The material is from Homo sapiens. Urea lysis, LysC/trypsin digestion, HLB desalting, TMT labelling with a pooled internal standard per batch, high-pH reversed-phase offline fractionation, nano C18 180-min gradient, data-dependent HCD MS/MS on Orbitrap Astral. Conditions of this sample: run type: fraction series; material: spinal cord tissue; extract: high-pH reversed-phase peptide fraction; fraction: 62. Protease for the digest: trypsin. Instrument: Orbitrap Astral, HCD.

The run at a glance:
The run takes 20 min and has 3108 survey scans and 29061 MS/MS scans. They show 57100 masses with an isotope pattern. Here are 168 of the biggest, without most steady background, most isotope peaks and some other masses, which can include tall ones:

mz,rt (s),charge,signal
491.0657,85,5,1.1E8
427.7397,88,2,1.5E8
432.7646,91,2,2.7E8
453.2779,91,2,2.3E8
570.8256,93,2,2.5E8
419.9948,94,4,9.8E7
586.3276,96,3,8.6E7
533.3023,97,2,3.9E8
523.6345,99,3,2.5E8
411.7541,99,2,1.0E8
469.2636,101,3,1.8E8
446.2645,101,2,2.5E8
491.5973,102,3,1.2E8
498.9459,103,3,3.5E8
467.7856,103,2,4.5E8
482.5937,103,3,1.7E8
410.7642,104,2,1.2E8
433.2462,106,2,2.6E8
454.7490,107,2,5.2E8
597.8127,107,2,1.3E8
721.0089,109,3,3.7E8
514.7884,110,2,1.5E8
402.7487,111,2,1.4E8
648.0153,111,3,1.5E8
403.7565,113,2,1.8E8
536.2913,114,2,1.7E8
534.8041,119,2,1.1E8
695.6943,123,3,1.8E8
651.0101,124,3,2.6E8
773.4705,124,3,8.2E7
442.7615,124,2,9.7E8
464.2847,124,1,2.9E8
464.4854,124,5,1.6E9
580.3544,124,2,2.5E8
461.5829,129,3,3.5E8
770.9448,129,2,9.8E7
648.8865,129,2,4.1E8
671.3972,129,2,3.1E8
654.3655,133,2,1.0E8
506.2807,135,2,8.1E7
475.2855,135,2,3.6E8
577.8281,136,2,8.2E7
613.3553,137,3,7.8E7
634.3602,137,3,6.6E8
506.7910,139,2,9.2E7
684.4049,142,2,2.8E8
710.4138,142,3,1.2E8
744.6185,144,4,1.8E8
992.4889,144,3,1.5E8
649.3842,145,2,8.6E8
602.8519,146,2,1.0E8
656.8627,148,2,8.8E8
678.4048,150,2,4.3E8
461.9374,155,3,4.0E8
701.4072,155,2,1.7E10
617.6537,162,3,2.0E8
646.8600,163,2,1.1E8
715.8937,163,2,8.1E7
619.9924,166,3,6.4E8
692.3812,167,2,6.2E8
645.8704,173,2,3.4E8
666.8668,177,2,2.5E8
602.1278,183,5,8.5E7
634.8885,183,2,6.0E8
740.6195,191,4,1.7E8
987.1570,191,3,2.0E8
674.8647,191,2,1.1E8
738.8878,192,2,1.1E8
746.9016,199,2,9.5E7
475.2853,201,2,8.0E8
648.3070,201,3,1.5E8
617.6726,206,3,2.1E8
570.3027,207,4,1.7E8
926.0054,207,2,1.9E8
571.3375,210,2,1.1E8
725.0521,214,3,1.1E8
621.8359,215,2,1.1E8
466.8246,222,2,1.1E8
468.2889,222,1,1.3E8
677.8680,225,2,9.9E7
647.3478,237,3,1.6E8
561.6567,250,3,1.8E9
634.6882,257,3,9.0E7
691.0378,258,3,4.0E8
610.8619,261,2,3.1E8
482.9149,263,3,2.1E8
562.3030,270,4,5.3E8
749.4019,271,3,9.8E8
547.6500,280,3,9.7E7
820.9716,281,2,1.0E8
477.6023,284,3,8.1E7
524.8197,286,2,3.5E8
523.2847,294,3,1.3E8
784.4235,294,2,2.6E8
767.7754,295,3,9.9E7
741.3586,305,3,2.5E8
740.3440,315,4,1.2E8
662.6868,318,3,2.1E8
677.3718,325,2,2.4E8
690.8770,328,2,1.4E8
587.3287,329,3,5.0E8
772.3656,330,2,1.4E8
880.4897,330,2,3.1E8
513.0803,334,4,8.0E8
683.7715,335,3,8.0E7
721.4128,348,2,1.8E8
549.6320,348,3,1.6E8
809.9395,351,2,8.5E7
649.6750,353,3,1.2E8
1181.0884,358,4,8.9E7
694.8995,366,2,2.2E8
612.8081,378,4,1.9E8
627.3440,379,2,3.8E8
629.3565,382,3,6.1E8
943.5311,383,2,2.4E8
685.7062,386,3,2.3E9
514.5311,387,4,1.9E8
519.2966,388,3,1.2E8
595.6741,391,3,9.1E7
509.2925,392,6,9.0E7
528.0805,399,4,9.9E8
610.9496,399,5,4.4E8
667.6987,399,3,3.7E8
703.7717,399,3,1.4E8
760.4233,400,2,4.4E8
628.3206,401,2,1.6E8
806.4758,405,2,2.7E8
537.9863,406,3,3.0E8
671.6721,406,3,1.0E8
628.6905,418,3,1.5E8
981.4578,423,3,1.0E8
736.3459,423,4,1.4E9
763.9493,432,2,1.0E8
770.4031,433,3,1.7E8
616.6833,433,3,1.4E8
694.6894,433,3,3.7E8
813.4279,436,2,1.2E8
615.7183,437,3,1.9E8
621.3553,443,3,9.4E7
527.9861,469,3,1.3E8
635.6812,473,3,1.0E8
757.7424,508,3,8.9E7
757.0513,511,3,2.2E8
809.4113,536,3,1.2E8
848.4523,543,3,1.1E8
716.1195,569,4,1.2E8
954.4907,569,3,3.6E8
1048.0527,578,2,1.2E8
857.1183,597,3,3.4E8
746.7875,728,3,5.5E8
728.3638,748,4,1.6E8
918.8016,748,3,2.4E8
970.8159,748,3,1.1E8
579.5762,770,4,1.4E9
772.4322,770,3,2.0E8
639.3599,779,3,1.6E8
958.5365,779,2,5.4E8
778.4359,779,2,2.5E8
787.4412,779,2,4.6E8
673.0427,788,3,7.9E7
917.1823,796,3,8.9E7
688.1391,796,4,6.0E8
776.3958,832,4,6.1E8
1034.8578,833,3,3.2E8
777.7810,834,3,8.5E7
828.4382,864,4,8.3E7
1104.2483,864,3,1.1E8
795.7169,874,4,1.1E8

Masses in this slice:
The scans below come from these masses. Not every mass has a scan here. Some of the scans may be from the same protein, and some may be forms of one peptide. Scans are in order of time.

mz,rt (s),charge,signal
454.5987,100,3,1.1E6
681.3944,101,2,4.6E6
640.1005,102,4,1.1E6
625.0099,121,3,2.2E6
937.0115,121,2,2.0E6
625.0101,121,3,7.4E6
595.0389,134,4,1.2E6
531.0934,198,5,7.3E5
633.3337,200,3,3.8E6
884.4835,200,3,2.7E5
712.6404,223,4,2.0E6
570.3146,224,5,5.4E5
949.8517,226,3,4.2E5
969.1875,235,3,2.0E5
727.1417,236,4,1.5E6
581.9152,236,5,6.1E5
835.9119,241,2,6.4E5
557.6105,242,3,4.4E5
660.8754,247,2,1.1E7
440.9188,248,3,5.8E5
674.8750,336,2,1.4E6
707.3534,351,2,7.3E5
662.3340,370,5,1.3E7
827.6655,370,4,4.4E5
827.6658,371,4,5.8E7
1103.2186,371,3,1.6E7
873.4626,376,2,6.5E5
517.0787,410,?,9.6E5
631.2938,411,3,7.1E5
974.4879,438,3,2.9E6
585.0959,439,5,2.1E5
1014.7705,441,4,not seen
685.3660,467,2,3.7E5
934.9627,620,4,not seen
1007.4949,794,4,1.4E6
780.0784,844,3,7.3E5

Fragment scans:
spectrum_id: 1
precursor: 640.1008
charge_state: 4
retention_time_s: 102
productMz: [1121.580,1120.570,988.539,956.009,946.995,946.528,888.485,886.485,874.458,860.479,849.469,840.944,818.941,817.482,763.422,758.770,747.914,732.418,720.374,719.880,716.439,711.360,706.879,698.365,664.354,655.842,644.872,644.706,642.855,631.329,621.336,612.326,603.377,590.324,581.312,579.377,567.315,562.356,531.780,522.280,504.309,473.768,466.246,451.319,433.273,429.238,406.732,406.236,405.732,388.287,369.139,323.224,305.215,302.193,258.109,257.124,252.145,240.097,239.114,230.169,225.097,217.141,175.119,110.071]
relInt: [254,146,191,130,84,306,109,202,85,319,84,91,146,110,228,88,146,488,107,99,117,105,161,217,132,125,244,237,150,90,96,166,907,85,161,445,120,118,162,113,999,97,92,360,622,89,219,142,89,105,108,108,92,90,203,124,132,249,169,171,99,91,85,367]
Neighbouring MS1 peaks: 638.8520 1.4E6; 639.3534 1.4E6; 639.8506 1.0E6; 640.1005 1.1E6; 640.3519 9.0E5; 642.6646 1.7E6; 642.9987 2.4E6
Ion assignments:
451.319,y1+
579.377,y2+
716.439,y3+
817.482,y4+
946.528,y5+
473.768,y5++
531.780,y15++++
433.273,b1+
504.309,b2+
603.377,b3+
732.418,b4+
860.479,b5+
988.539,b6+
562.356,y2-NH3+
225.097,int(SH)
239.114,int(TH)
240.097,int(EQ-H2O)
257.124,int(QQ)
258.109,int(EQ)
110.071,imm(H)
305.215,cleaved tag
Interpretation: (tmtpro)-QAVEQQIQ(deam)SHRETHQK(tmtpro) via the M+1 peak
Certainty: moderate, 80%

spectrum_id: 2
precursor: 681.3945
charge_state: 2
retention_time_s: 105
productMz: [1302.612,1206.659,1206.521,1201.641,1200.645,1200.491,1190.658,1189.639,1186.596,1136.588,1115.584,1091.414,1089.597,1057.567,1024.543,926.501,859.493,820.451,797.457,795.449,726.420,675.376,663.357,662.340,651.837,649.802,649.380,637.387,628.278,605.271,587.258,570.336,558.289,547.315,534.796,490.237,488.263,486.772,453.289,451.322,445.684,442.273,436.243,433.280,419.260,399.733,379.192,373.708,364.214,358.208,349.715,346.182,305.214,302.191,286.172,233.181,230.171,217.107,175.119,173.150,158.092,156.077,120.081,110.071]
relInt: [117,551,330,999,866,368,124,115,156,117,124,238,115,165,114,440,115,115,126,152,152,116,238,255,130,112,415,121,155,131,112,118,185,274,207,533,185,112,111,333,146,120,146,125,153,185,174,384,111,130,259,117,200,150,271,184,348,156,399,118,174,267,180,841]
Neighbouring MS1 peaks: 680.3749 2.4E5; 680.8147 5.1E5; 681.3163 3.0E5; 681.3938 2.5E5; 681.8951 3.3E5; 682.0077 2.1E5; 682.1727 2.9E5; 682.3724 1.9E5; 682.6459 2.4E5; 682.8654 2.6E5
Ion assignments:
175.119,y1+
419.260,b1+
547.315,b2+
675.376,b3+
859.493,b5+
158.092,y1-NH3+
358.208,y3-NH3+
797.457,y7-H2O+
926.501,y8-NH3+
305.214,cleaved tag
Interpretation: (tmtpro)-NQQAIQTVR
Certainty: high, 90%

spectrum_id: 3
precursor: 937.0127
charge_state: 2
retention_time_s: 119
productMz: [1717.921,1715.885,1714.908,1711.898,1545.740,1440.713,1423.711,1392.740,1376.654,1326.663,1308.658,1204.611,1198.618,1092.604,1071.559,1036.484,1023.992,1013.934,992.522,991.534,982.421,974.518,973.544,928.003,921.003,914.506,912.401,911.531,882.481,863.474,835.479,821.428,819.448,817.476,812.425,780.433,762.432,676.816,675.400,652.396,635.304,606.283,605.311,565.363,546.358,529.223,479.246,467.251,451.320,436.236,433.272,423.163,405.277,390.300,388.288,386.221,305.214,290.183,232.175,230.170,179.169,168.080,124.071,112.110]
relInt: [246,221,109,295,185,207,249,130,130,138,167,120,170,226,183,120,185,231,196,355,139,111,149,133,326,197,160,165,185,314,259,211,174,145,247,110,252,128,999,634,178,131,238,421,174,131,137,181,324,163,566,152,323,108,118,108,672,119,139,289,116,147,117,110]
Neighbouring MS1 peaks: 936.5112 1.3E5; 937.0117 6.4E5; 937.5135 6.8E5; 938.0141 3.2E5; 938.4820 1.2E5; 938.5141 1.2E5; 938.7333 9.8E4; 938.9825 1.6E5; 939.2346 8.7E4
Ion assignments:
451.320,y1+
565.363,y2+
652.396,y3+
882.481,y5+
1198.618,y8+
433.272,b1+
546.358,b2+
675.400,b3+
762.432,b4+
863.474,b5+
991.534,b6+
1308.658,b9+
992.522,y6-H2O+
1423.711,y10-NH3+
974.518,b6-NH3+
1204.611,b8-NH3+
405.277,a1+
835.479,a5+
928.003,precursor-H2O++
305.214,cleaved tag
Interpretation: (tmtpro)-QLESTQTESNK(tmtpro)
Certainty: very high, 99%

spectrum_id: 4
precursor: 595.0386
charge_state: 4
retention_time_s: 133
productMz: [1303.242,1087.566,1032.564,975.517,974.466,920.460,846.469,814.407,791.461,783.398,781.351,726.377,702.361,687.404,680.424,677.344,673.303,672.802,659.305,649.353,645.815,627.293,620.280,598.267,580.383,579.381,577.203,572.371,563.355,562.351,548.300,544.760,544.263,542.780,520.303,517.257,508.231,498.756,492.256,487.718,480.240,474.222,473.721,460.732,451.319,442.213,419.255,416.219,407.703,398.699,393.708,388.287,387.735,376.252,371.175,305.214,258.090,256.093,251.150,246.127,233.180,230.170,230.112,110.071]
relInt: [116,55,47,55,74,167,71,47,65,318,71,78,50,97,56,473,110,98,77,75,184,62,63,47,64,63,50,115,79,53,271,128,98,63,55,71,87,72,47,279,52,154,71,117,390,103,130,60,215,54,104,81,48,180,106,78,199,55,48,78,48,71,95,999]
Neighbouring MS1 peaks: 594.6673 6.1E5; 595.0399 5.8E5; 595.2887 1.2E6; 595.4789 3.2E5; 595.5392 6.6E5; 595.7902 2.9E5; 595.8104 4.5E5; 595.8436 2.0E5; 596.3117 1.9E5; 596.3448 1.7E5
Ion assignments:
451.319,y1+
726.377,y3+
783.398,y4+
920.460,y5+
460.732,y5++
645.815,y8++
702.361,y9++
419.255,b1+
548.300,b2+
677.344,b3+
814.407,b4+
407.703,b4++
487.718,b5++
544.263,b6++
672.802,b8++
398.699,b4-H2O++
520.303,a2+
649.353,a3+
251.150,int(LH)
258.090,int(PC(cam))
371.175,int(C(cam)LP)
508.231,int(HC(cam)LP)
110.071,imm(H)
305.214,cleaved tag
544.760,b6++ isotope
673.303,b8++ isotope
Interpretation: (tmtpro)-NEEHC(cam)LPC(cam)LHGC(cam)DK(tmtpro)
Certainty: very high, 99%

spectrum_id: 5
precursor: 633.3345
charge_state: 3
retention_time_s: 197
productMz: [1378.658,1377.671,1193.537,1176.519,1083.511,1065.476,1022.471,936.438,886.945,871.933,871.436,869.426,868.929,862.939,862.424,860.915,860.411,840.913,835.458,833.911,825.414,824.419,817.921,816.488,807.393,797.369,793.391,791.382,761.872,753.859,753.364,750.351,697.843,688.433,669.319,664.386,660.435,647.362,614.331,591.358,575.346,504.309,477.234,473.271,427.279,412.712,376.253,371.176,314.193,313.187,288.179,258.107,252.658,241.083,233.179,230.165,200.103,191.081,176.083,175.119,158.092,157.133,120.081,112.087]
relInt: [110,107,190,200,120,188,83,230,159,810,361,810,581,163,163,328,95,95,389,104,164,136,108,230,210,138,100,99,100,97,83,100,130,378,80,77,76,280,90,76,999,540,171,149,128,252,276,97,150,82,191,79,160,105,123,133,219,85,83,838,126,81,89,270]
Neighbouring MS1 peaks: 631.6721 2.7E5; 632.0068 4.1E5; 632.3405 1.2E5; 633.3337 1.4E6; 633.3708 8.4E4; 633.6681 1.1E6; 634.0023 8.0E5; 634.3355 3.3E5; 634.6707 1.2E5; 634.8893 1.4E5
Ion assignments:
175.119,y1+
664.386,y5+
824.419,y6+
412.712,y6++
477.234,y7++
697.843,y11++
761.872,y12++
376.253,b1+
504.309,b2+
575.346,b3+
688.433,b4+
816.488,b5+
158.092,y1-NH3+
314.193,y2-NH3+
427.279,y3-NH3+
647.362,y5-NH3+
807.393,y6-NH3+
936.438,y7-NH3+
1065.476,y8-NH3+
1193.537,y9-NH3+
753.364,y12-NH3++
660.435,a4+
200.103,int(QA)
258.107,int(QE)
313.187,int(QAL)
112.087,imm(R-NH3)
753.859,y12-NH3++ isotope
Interpretation: (tmtpro)-AQALQEEC(cam)GYLRR
Certainty: very high, 99%

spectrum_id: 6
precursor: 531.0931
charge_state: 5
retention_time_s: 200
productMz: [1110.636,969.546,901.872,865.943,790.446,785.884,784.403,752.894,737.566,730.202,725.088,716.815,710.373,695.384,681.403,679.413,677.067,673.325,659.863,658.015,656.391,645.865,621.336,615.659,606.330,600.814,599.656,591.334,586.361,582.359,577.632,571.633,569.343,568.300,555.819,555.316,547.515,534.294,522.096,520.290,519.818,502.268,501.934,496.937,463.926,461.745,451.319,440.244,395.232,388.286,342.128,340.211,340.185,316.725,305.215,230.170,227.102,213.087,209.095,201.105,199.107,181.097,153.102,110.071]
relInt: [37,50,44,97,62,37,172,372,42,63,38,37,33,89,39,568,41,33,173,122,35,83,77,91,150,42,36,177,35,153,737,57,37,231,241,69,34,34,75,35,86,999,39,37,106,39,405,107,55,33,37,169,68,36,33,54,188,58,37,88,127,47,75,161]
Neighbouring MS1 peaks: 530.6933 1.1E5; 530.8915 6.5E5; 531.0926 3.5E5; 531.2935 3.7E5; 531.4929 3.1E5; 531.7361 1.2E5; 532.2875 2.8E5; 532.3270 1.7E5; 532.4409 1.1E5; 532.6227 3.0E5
Ion assignments:
451.319,y1+
582.359,y2+
679.413,y3+
340.211,y3++
1110.636,b4+
555.819,b4++
591.334,b5++
659.863,b6++
440.244,b6+++
695.384,b7++
463.926,b7+++
752.894,b8++
502.268,b8+++
865.943,b10++
577.632,b10+++
658.015,b12+++
790.446,y4-NH3+
199.107,int(PE-CO)
213.087,int(DP)
227.102,int(PE)
340.185,int(PEI)
342.128,int(DPE)
110.071,imm(H)
305.215,cleaved tag
Interpretation: (tmtpro)-EK(tmtpro)EDAHADPEIQPMK(tmtpro) via the M+1 peak
Certainty: very high, 99%

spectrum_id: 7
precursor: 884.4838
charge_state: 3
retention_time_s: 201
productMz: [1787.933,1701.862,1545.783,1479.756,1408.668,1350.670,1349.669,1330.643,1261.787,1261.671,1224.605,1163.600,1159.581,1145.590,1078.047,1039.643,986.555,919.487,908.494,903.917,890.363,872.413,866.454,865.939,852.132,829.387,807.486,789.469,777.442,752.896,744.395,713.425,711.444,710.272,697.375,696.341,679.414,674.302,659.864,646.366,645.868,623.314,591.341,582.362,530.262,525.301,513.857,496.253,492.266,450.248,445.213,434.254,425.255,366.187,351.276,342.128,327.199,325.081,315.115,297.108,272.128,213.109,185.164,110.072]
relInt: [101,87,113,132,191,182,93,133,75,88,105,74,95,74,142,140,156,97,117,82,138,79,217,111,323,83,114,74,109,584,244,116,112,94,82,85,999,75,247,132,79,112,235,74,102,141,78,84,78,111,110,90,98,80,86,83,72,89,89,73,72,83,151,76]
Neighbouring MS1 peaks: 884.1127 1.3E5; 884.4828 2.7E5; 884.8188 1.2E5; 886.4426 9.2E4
Ion assignments:
582.362,y2+
679.414,y3+
807.486,y4+
525.301,y6++
1261.671,y8+
434.254,b1+
591.341,b5++
659.864,b6++
752.896,b8++
865.939,b10++
744.395,b8-NH3++
342.128,int(DPE)
696.341,int(PEIQPM)
110.072,imm(H)
Interpretation: (tmtpro)-EK(tmtpro)EDAHADPEIQPMK(tmtpro) via the M+1 peak
Certainty: very high, 99%

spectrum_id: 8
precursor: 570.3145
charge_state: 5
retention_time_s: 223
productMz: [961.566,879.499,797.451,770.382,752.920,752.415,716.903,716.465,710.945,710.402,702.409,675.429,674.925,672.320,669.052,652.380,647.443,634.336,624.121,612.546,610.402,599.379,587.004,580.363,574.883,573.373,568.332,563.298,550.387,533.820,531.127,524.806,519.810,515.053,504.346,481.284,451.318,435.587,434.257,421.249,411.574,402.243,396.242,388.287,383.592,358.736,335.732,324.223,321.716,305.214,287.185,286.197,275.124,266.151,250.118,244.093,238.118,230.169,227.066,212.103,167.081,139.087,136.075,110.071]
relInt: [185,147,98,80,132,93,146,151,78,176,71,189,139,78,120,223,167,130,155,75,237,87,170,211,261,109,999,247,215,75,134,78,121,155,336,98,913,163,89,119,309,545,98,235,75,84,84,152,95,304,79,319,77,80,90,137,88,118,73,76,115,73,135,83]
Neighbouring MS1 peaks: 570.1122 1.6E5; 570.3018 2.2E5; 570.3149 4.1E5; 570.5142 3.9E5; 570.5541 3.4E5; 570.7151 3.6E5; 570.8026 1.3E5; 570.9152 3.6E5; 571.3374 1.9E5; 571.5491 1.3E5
Ion assignments:
451.318,y1+
550.387,y2+
647.443,y3+
324.223,y3++
434.257,b1+
563.298,b2+
634.336,b3+
533.820,b4++
716.465,y4-H3PO4+
358.736,y4-H3PO4++
574.883,y5-H3PO4++
610.402,y6-H3PO4++
674.925,y7-H3PO4++
568.332,b5-H3PO4++
652.380,b7-H3PO4++
716.903,b8-H3PO4++
752.415,b9-H3PO4++
305.214,cleaved tag
675.429,y7-H3PO4++ isotope
752.920,b9-H3PO4++ isotope
Interpretation: (tmtpro)-EEAK(tmtpro)S(ph)PAEAK(tmtpro)S(ph)PVK(tmtpro)
Certainty: very high, 99%

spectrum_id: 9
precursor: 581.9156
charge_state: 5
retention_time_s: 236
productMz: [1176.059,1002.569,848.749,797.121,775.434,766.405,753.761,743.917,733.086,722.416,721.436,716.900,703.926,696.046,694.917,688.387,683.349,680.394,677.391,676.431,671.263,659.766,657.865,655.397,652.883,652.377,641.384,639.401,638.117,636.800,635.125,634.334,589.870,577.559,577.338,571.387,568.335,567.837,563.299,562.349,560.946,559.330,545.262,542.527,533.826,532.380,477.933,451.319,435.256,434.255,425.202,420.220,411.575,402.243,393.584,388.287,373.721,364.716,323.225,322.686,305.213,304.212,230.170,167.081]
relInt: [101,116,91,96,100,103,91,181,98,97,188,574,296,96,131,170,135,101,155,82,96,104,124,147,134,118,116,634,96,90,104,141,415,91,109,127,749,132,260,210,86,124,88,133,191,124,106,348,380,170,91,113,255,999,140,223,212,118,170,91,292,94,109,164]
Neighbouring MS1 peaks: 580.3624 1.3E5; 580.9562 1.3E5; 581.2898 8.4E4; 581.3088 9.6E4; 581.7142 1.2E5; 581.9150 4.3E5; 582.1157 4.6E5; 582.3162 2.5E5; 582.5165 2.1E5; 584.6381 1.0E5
Ion assignments:
451.319,y1+
688.387,y6++
434.255,b1+
563.299,b2+
634.334,b3+
533.826,b4++
562.349,y2-H2O+
373.721,y4-H3PO4++
589.870,y5-H3PO4++
639.401,y6-H3PO4++
703.926,y7-H3PO4++
743.917,y7-H2O++
568.335,b5-H3PO4++
652.377,b7-H3PO4++
716.900,b8-H3PO4++
305.213,cleaved tag
652.883,b7-H3PO4++ isotope
Interpretation: (tmtpro)-EEAK(tmtpro)S(ph)PAEVK(tmtpro)S(ph)PEK(tmtpro)
Certainty: very high, 98%

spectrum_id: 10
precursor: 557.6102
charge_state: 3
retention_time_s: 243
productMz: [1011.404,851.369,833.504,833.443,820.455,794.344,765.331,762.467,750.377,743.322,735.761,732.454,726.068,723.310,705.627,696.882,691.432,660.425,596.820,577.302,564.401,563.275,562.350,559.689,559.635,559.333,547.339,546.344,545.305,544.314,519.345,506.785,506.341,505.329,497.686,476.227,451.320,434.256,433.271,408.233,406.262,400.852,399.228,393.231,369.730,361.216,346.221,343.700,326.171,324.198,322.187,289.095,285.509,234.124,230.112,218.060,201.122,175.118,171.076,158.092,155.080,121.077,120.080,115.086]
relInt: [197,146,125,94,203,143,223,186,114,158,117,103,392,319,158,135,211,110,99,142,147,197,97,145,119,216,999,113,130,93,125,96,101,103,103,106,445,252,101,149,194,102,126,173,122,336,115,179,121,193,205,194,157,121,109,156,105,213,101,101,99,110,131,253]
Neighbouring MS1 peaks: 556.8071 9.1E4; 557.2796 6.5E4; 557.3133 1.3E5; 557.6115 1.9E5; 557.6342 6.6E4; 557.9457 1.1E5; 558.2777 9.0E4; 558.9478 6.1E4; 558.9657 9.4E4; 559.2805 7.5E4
Ion assignments:
175.118,y1+
361.216,y3+
563.275,y5+
723.310,y6+
794.344,y7+
851.369,y8+
1011.404,y9+
434.256,b1+
547.339,b2+
660.425,b3+
820.455,b4+
158.092,y1-NH3+
230.112,y4-NH3++
497.686,y9-NH3++
406.262,a1+
519.345,a2+
289.095,int(C(cam)GA)
Interpretation: (tmtpro)-ELIC(cam)GAC(cam)SDVSR
Certainty: very high, 99%

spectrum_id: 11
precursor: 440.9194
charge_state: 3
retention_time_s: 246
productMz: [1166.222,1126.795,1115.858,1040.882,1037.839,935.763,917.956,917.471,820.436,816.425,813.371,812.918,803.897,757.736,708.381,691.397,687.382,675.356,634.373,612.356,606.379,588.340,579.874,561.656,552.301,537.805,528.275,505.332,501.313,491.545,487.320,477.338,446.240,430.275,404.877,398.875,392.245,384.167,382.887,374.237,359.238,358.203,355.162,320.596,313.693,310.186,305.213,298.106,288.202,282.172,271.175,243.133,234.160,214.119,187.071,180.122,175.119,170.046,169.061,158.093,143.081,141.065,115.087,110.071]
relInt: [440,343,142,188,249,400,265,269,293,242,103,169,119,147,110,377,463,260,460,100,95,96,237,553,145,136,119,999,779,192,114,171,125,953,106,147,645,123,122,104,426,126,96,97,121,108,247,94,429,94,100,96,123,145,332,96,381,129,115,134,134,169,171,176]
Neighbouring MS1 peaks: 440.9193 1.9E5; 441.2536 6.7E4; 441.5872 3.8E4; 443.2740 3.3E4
Ion assignments:
175.119,y1+
288.202,y2+
359.238,y3+
180.122,y3++
430.275,y4+
501.313,y5+
687.382,y7+
816.425,y8+
392.245,b1+
505.332,b2+
634.373,b3+
691.397,b4+
820.436,b5+
158.093,y1-NH3+
271.175,y2-NH3+
612.356,y6-H2O+
487.320,b2-H2O+
477.338,a2+
606.379,a3+
115.087,int(AA-CO)
143.081,int(AA)
169.061,int(EG-H2O)
187.071,int(EG)
214.119,int(AAA)
243.133,int(LE)
305.213,cleaved tag
Interpretation: (tmtpro)-SLEGEAAALR
Certainty: very high, 99%

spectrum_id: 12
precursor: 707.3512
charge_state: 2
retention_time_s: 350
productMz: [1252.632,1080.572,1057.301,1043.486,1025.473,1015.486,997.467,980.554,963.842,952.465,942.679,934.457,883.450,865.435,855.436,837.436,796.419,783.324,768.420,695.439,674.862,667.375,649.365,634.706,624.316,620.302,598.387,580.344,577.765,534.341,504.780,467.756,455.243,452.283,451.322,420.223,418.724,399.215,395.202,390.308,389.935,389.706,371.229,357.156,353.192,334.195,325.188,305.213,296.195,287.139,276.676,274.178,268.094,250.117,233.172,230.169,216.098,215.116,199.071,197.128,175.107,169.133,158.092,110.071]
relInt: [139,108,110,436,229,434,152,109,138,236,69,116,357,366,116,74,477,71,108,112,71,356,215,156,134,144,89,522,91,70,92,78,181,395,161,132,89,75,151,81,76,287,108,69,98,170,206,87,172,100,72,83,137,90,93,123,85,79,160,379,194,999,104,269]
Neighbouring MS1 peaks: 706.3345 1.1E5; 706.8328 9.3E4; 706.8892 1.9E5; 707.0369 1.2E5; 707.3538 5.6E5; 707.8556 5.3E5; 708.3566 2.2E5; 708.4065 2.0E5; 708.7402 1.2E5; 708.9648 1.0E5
Ion assignments:
175.107,y2+
274.178,y3+
371.229,y4+
452.283,b1+
580.344,b2+
667.375,b3+
796.419,b4+
883.450,b5+
1043.486,b6+
649.365,b3-H2O+
865.435,b5-H2O+
1025.473,b6-H2O+
768.420,a4+
1015.486,a6+
296.195,int(PVV)
305.213,cleaved tag
Interpretation: (tmtpro)-FQSESC(cam)PVVG
Certainty: very high, 99%

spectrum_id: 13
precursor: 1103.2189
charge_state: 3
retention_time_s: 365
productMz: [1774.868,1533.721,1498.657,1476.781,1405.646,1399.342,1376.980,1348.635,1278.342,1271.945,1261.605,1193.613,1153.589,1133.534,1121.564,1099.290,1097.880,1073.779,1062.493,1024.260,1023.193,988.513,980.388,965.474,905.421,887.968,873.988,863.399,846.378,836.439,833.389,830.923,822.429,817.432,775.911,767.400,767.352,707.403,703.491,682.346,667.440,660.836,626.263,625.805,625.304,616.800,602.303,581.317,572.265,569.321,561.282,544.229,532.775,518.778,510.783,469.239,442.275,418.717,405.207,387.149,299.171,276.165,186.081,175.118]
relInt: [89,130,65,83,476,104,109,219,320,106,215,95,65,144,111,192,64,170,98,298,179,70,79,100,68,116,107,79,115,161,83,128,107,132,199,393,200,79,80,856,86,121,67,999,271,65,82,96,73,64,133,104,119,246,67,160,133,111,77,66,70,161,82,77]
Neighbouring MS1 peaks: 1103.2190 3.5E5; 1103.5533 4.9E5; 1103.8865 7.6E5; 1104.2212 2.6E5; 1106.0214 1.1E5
Ion assignments:
175.118,y1+
276.165,y2+
405.207,y3+
863.399,y7+
1062.493,y9+
1133.534,y10+
1261.605,y12+
1348.635,y13+
1405.646,y14+
1533.721,y15+
767.352,y15++
1774.868,y17+
442.275,b1+
707.403,b3+
836.439,b4+
418.717,b4++
965.474,b5+
532.775,b6++
1121.564,b7+
561.282,b7++
625.805,b8++
682.346,b9++
1476.781,b10+
767.400,b11++
887.968,b13++
846.378,y7-NH3+
616.800,b8-H2O++
822.429,b12-H2O++
299.171,int(LGQ)
387.149,int(QEE)
Interpretation: (tmtpro)-HHQEEVGELLGQIQGSGAAQAQMQAETR
Certainty: very high, 99%

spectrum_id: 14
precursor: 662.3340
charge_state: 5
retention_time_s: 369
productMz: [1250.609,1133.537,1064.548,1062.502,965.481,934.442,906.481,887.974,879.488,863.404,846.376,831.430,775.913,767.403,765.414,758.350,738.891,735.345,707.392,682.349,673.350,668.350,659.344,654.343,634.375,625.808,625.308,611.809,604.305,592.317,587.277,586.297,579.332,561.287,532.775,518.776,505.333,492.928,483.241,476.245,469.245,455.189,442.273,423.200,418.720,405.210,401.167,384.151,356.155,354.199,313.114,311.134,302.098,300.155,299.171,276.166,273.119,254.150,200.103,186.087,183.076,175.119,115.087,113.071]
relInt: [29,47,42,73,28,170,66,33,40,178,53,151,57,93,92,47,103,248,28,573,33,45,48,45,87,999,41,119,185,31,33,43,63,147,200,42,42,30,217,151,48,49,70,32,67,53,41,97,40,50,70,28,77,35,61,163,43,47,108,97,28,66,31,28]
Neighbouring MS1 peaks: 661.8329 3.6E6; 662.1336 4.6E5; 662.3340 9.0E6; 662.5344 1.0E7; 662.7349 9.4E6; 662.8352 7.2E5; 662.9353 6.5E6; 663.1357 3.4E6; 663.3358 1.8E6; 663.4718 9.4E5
The same neutral mass as scan 13, at another charge and at about the same time. Shared peaks include that scan's b11++, b13++, y1+, y2+, y3+, y7+, y9+ and y10+.
Ion assignments:
175.119,y1+
276.166,y2+
405.210,y3+
476.245,y4+
604.305,y5+
735.345,y6+
863.404,y7+
934.442,y8+
1062.502,y9+
1133.537,y10+
442.273,b1+
579.332,b2+
707.392,b3+
354.199,b3++
418.720,b4++
965.481,b5+
483.241,b5++
1064.548,b6+
532.775,b6++
561.287,b7++
1250.609,b8+
625.808,b8++
682.349,b9++
738.891,b10++
492.928,b10+++
767.403,b11++
831.430,b12++
887.974,b13++
592.317,b13+++
586.297,y5-H2O+
587.277,y5-NH3+
846.376,y7-NH3+
423.200,y7-H2O++
758.350,y15-H2O++
673.350,b9-H2O++
186.087,int(GQ)
200.103,int(AQ)
273.119,int(QGS)
299.171,int(LGQ)
300.155,int(GEL)
Interpretation: (tmtpro)-HHQEEVGELLGQIQGSGAAQAQMQAETR
Certainty: very high, 99%

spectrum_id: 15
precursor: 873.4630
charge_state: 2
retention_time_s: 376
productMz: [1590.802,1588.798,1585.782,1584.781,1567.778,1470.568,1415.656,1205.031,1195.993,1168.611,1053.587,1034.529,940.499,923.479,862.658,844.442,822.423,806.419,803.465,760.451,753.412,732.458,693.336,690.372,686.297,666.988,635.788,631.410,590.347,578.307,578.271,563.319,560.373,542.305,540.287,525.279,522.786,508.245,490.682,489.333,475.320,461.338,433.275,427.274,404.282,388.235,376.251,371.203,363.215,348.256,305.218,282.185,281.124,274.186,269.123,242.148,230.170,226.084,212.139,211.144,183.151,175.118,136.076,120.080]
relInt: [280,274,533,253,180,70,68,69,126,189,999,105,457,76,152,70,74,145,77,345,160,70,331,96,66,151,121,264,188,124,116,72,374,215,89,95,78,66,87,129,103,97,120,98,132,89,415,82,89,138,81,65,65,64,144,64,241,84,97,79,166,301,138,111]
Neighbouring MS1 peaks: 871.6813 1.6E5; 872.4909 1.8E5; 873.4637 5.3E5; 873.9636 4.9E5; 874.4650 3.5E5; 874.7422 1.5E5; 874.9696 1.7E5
Ion assignments:
175.118,y1+
274.186,y2+
388.235,y3+
542.305,y5+
940.499,y9+
1053.587,y10+
1168.611,y11+
578.307,b3+
693.336,b4+
806.419,b5+
371.203,y3-NH3+
525.279,y5-NH3+
923.479,y9-NH3+
269.123,int(PGN)
Interpretation: (tmtpro)-SGEDLPMVAPGNVR
Certainty: very high, 99%

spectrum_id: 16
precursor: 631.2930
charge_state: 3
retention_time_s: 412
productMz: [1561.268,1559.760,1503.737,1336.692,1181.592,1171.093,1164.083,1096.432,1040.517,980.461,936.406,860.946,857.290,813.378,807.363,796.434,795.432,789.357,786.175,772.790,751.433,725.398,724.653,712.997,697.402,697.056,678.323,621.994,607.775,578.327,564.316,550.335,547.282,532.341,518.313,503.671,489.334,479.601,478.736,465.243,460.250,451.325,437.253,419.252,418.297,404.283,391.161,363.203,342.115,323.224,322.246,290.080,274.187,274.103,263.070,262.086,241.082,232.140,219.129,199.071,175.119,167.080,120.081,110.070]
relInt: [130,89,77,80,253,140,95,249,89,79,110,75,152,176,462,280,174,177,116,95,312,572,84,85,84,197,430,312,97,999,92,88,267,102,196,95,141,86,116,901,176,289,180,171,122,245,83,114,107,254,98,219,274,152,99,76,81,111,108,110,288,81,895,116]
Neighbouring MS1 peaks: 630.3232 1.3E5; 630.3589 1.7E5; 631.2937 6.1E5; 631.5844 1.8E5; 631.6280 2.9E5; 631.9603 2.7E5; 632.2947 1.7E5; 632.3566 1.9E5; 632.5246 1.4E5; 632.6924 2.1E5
Ion assignments:
175.119,y1+
274.187,y2+
460.250,y4+
547.282,y5+
678.323,y6+
807.363,y7+
936.406,y8+
1096.432,y9+
465.243,b1+
578.327,b2+
725.398,b3+
796.434,b4+
789.357,y7-H2O+
437.253,a1+
550.335,a2+
697.402,a3+
262.086,int(C(cam)E-CO)
274.103,int(SGE)
290.080,int(C(cam)E)
120.081,imm(F)
Interpretation: (tmtpro)-C(cam)IFAC(cam)EEMSGEVR
Certainty: very high, 99%

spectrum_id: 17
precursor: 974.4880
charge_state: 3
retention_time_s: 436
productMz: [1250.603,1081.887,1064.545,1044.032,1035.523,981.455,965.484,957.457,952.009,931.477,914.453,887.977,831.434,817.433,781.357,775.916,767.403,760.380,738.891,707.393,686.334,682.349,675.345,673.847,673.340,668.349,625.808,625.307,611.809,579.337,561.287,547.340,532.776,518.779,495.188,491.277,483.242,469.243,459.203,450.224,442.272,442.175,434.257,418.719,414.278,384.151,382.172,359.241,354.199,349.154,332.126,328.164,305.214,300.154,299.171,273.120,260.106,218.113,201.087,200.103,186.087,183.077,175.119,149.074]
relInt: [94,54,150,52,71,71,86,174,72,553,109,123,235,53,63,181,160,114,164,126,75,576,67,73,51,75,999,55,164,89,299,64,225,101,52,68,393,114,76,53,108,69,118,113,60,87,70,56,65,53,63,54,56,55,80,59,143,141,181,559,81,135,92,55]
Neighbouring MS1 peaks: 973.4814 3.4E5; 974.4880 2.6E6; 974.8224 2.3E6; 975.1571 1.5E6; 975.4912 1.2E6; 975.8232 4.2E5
Relative to scan 14, the neutral mass is about 386.19 Da lighter. Shared peaks include scan 14's b7++, b8+, b8++, b9++, b10++, b11++, b12++ and b13++. Moved by the same mass: that scan's y5+ to 218.113 (y2+ here), y6+ to 349.154 (y3+ here).
Ion assignments:
218.113,y2+
349.154,y3+
442.272,b1+
579.337,b2+
707.393,b3+
354.199,b3++
418.719,b4++
965.484,b5+
483.242,b5++
1064.545,b6+
532.776,b6++
561.287,b7++
1250.603,b8+
625.808,b8++
682.349,b9++
738.891,b10++
767.403,b11++
831.434,b12++
887.977,b13++
952.009,b14++
200.103,y2-H2O+
201.087,y2-NH3+
332.126,y3-NH3+
459.203,y4-H2O+
673.340,b9-H2O++
1044.032,b17-NH3++
414.278,a1+
186.087,int(GQ)
260.106,int(QM)
273.120,int(QGS)
299.171,int(LGQ)
300.154,int(GEL)
328.164,int(QAQ)
305.214,cleaved tag
673.847,b9-H2O++ isotope
Interpretation: (tmtpro)-HHQEEVGELLGQIQGSGAAQAQMQA
Certainty: very high, 99%

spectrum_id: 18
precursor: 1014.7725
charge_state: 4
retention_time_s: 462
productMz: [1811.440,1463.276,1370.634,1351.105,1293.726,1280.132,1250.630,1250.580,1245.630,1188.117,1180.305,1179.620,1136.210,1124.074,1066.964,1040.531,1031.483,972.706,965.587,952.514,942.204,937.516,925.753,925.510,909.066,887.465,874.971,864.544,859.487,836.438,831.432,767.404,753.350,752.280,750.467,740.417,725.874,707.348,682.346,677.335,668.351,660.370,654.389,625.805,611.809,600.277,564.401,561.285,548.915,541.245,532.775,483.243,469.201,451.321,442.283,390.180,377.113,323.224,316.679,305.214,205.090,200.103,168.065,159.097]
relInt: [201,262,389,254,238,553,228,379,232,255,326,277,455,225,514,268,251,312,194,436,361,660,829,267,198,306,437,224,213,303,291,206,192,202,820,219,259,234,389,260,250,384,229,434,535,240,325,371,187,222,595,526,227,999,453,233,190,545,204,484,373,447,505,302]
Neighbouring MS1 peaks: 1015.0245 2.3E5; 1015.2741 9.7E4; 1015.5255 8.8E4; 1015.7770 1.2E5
Against scan 13, the neutral mass is about 748.43 Da heavier. Shared peaks include scan 13's b4+, b6++, b7++, b8++, b9++ and b11++.
Ion assignments:
451.321,y1+
564.401,y2+
750.467,y4+
836.438,b4+
483.243,b5++
532.775,b6++
561.285,b7++
1250.630,b8+
625.805,b8++
682.346,b9++
767.404,b11++
831.432,b12++
1124.074,b19++
1188.117,b20++
200.103,int(GAA)
305.214,cleaved tag
Interpretation: (tmtpro)-HHQEEVGELLGQIQ(deam)GSGAAQAQM(ox)QAETRDALK(tmtpro)
Certainty: moderate, 65%
Also possible: (tmtpro)-HHQEEVGELLGQIQGSGAAQ(deam)AQM(ox)QAETRDALK(tmtpro), very low, 10%; (tmtpro)-HHQEEVGELLGQIQGSGAAQAQ(deam)M(ox)QAETRDALK(tmtpro), very low, 5%

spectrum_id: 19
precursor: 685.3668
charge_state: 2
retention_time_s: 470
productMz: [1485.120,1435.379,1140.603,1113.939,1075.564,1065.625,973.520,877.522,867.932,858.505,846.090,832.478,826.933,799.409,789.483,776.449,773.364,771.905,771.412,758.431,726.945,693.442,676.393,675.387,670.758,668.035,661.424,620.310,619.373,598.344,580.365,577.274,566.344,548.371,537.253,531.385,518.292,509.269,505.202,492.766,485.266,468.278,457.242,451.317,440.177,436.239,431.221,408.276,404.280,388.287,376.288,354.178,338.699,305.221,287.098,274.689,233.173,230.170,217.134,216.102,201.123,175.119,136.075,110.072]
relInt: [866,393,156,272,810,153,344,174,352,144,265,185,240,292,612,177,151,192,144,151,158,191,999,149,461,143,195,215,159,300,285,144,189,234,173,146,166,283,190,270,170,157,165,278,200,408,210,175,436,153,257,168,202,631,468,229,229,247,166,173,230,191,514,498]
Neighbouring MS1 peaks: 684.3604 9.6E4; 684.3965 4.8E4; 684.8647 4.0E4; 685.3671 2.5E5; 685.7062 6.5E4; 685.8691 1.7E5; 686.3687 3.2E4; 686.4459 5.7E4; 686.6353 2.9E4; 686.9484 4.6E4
Ion assignments:
404.280,b1+
619.373,b3+
676.393,b4+
789.483,b5+
1075.564,b8+
376.288,a1+
287.098,int(NGD)
136.075,imm(Y)
Interpretation: (tmtpro)-VSQGLNGDLY
Certainty: high, 95%

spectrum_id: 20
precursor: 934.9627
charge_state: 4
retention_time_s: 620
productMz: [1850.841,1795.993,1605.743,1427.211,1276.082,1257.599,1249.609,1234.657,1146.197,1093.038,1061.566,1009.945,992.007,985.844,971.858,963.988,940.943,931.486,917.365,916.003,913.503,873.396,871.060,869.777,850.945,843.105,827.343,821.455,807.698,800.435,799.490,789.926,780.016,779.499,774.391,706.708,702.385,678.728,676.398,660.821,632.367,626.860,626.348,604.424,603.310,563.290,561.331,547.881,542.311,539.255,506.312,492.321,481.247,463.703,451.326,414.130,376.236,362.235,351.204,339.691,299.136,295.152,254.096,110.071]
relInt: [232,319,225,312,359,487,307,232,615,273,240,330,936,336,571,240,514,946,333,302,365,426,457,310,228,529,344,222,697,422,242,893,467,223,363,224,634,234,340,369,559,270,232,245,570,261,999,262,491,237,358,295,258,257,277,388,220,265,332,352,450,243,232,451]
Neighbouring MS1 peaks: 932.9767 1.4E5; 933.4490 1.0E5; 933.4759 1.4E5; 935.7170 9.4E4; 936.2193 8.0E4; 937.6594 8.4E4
Ion assignments:
451.326,y1+
626.860,y9++
676.398,y10++
992.007,y16++
1093.038,y18++
1257.599,y21++
362.235,b1+
561.331,b4+
632.367,b5+
Interpretation: (tmtpro)-GAGAASSTDSLDTLSN(deam)GPEGC(cam)MVAVATSRSEK(tmtpro) via the M+1 peak
Certainty: high, 85%

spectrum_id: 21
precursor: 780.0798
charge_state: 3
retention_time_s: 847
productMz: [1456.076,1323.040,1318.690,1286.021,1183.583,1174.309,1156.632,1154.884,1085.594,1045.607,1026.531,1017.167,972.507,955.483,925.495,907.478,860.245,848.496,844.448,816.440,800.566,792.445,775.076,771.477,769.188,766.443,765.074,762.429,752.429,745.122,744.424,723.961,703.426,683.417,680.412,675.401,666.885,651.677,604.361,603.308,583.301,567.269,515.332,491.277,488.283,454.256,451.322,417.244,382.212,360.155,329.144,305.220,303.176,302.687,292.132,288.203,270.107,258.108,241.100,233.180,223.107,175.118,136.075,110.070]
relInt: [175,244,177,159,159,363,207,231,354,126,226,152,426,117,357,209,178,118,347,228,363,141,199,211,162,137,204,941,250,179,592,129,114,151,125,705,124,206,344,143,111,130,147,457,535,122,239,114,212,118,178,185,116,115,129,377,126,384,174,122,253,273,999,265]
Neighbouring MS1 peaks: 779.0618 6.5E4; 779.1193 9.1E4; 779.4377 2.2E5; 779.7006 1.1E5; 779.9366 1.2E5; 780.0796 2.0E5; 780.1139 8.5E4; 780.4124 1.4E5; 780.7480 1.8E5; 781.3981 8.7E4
Ion assignments:
175.118,y1+
288.203,y2+
417.244,y3+
488.283,y4+
603.308,y5+
844.448,y7+
972.507,y8+
1085.594,y9+
1156.632,y10+
491.277,b2+
604.361,b3+
675.401,b4+
762.429,b5+
925.495,b6+
955.483,y8-NH3+
744.424,b5-H2O+
907.478,b6-H2O+
258.108,int(QE)
329.144,int(QEA)
136.075,imm(Y)
Interpretation: (tmtpro)-ADIASYQEAIQQLDAELR
Certainty: very high, 99%

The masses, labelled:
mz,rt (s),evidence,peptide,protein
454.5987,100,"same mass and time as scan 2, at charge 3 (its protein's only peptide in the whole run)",(tmtpro)-NQQAIQTVR,PHLDA3 (rests on one peptide)
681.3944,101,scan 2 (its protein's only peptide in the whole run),(tmtpro)-NQQAIQTVR,PHLDA3 (rests on one peptide)
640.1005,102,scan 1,(tmtpro)-QAVEQQIQ(deam)SHRETHQK(tmtpro) via the M+1 peak (uncertain),"KIF5B, if the peptide is right"
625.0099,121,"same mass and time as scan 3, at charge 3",(tmtpro)-QLESTQTESNK(tmtpro),KIF5B
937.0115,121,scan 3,(tmtpro)-QLESTQTESNK(tmtpro),KIF5B
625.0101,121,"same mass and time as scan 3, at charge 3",(tmtpro)-QLESTQTESNK(tmtpro),KIF5B
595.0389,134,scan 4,(tmtpro)-NEEHC(cam)LPC(cam)LHGC(cam)DK(tmtpro),MYCBP2
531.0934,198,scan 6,(tmtpro)-EK(tmtpro)EDAHADPEIQPMK(tmtpro) via the M+1 peak,NRCAM
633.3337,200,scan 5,(tmtpro)-AQALQEEC(cam)GYLRR,NEFH
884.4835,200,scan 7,(tmtpro)-EK(tmtpro)EDAHADPEIQPMK(tmtpro) via the M+1 peak,NRCAM
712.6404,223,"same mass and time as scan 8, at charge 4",(tmtpro)-EEAK(tmtpro)S(ph)PAEAK(tmtpro)S(ph)PVK(tmtpro),NEFH
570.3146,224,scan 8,(tmtpro)-EEAK(tmtpro)S(ph)PAEAK(tmtpro)S(ph)PVK(tmtpro),NEFH
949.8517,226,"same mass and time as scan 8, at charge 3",(tmtpro)-EEAK(tmtpro)S(ph)PAEAK(tmtpro)S(ph)PVK(tmtpro),NEFH
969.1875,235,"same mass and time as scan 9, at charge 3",(tmtpro)-EEAK(tmtpro)S(ph)PAEVK(tmtpro)S(ph)PEK(tmtpro),NEFH
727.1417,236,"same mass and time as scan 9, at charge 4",(tmtpro)-EEAK(tmtpro)S(ph)PAEVK(tmtpro)S(ph)PEK(tmtpro),NEFH
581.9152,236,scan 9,(tmtpro)-EEAK(tmtpro)S(ph)PAEVK(tmtpro)S(ph)PEK(tmtpro),NEFH
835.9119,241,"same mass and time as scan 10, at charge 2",(tmtpro)-ELIC(cam)GAC(cam)SDVSR,MYCBP2
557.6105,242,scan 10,(tmtpro)-ELIC(cam)GAC(cam)SDVSR,MYCBP2
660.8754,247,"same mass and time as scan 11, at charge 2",(tmtpro)-SLEGEAAALR,NEFH
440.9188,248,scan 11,(tmtpro)-SLEGEAAALR,NEFH
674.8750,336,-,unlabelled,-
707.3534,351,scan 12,(tmtpro)-FQSESC(cam)PVVG,KIF1A
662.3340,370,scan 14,(tmtpro)-HHQEEVGELLGQIQGSGAAQAQMQAETR,NEFH
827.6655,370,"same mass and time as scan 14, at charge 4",(tmtpro)-HHQEEVGELLGQIQGSGAAQAQMQAETR,NEFH
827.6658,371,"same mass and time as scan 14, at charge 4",(tmtpro)-HHQEEVGELLGQIQGSGAAQAQMQAETR,NEFH
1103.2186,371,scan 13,(tmtpro)-HHQEEVGELLGQIQGSGAAQAQMQAETR,NEFH
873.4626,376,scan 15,(tmtpro)-SGEDLPMVAPGNVR,NRCAM
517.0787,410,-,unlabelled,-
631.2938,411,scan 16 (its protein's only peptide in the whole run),(tmtpro)-C(cam)IFAC(cam)EEMSGEVR,CHUK (rests on one peptide)
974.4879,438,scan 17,(tmtpro)-HHQEEVGELLGQIQGSGAAQAQMQA,NEFH
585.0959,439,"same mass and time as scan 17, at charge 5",(tmtpro)-HHQEEVGELLGQIQGSGAAQAQMQA,NEFH
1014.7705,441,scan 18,(tmtpro)-HHQEEVGELLGQIQ(deam)GSGAAQAQM(ox)QAETRDALK(tmtpro) (uncertain),"NEFH, if the peptide is right"
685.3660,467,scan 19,(tmtpro)-VSQGLNGDLY,NRCAM
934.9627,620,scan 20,(tmtpro)-GAGAASSTDSLDTLSN(deam)GPEGC(cam)MVAVATSRSEK(tmtpro) via the M+1 peak,NEFH
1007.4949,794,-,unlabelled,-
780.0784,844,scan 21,(tmtpro)-ADIASYQEAIQQLDAELR,NEFH

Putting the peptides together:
- Scans 4 and 10: 2 peptides of E3 ubiquitin-protein ligase MYCBP2 (MYCBP2, O75592). These scans cover residues 4402-4415 and 4572-4583 of its 4678 residues.
- Scans 5, 8, 9, 11, 13, 14, 17, 20 and 21: 8 peptides of Neurofilament heavy polypeptide (NEFH, P12036). These scans cover residues 67-98, 124-133, 220-260, 355-372, 536-549 and 610-623 of its 1020 residues. Scan 18 may belong here too.
- Scans 6, 7, 15 and 19: 3 peptides of Neuronal cell adhesion molecule (NRCAM, Q92823). These scans cover residues 194-203, 840-853 and 1202-1216 of its 1304 residues.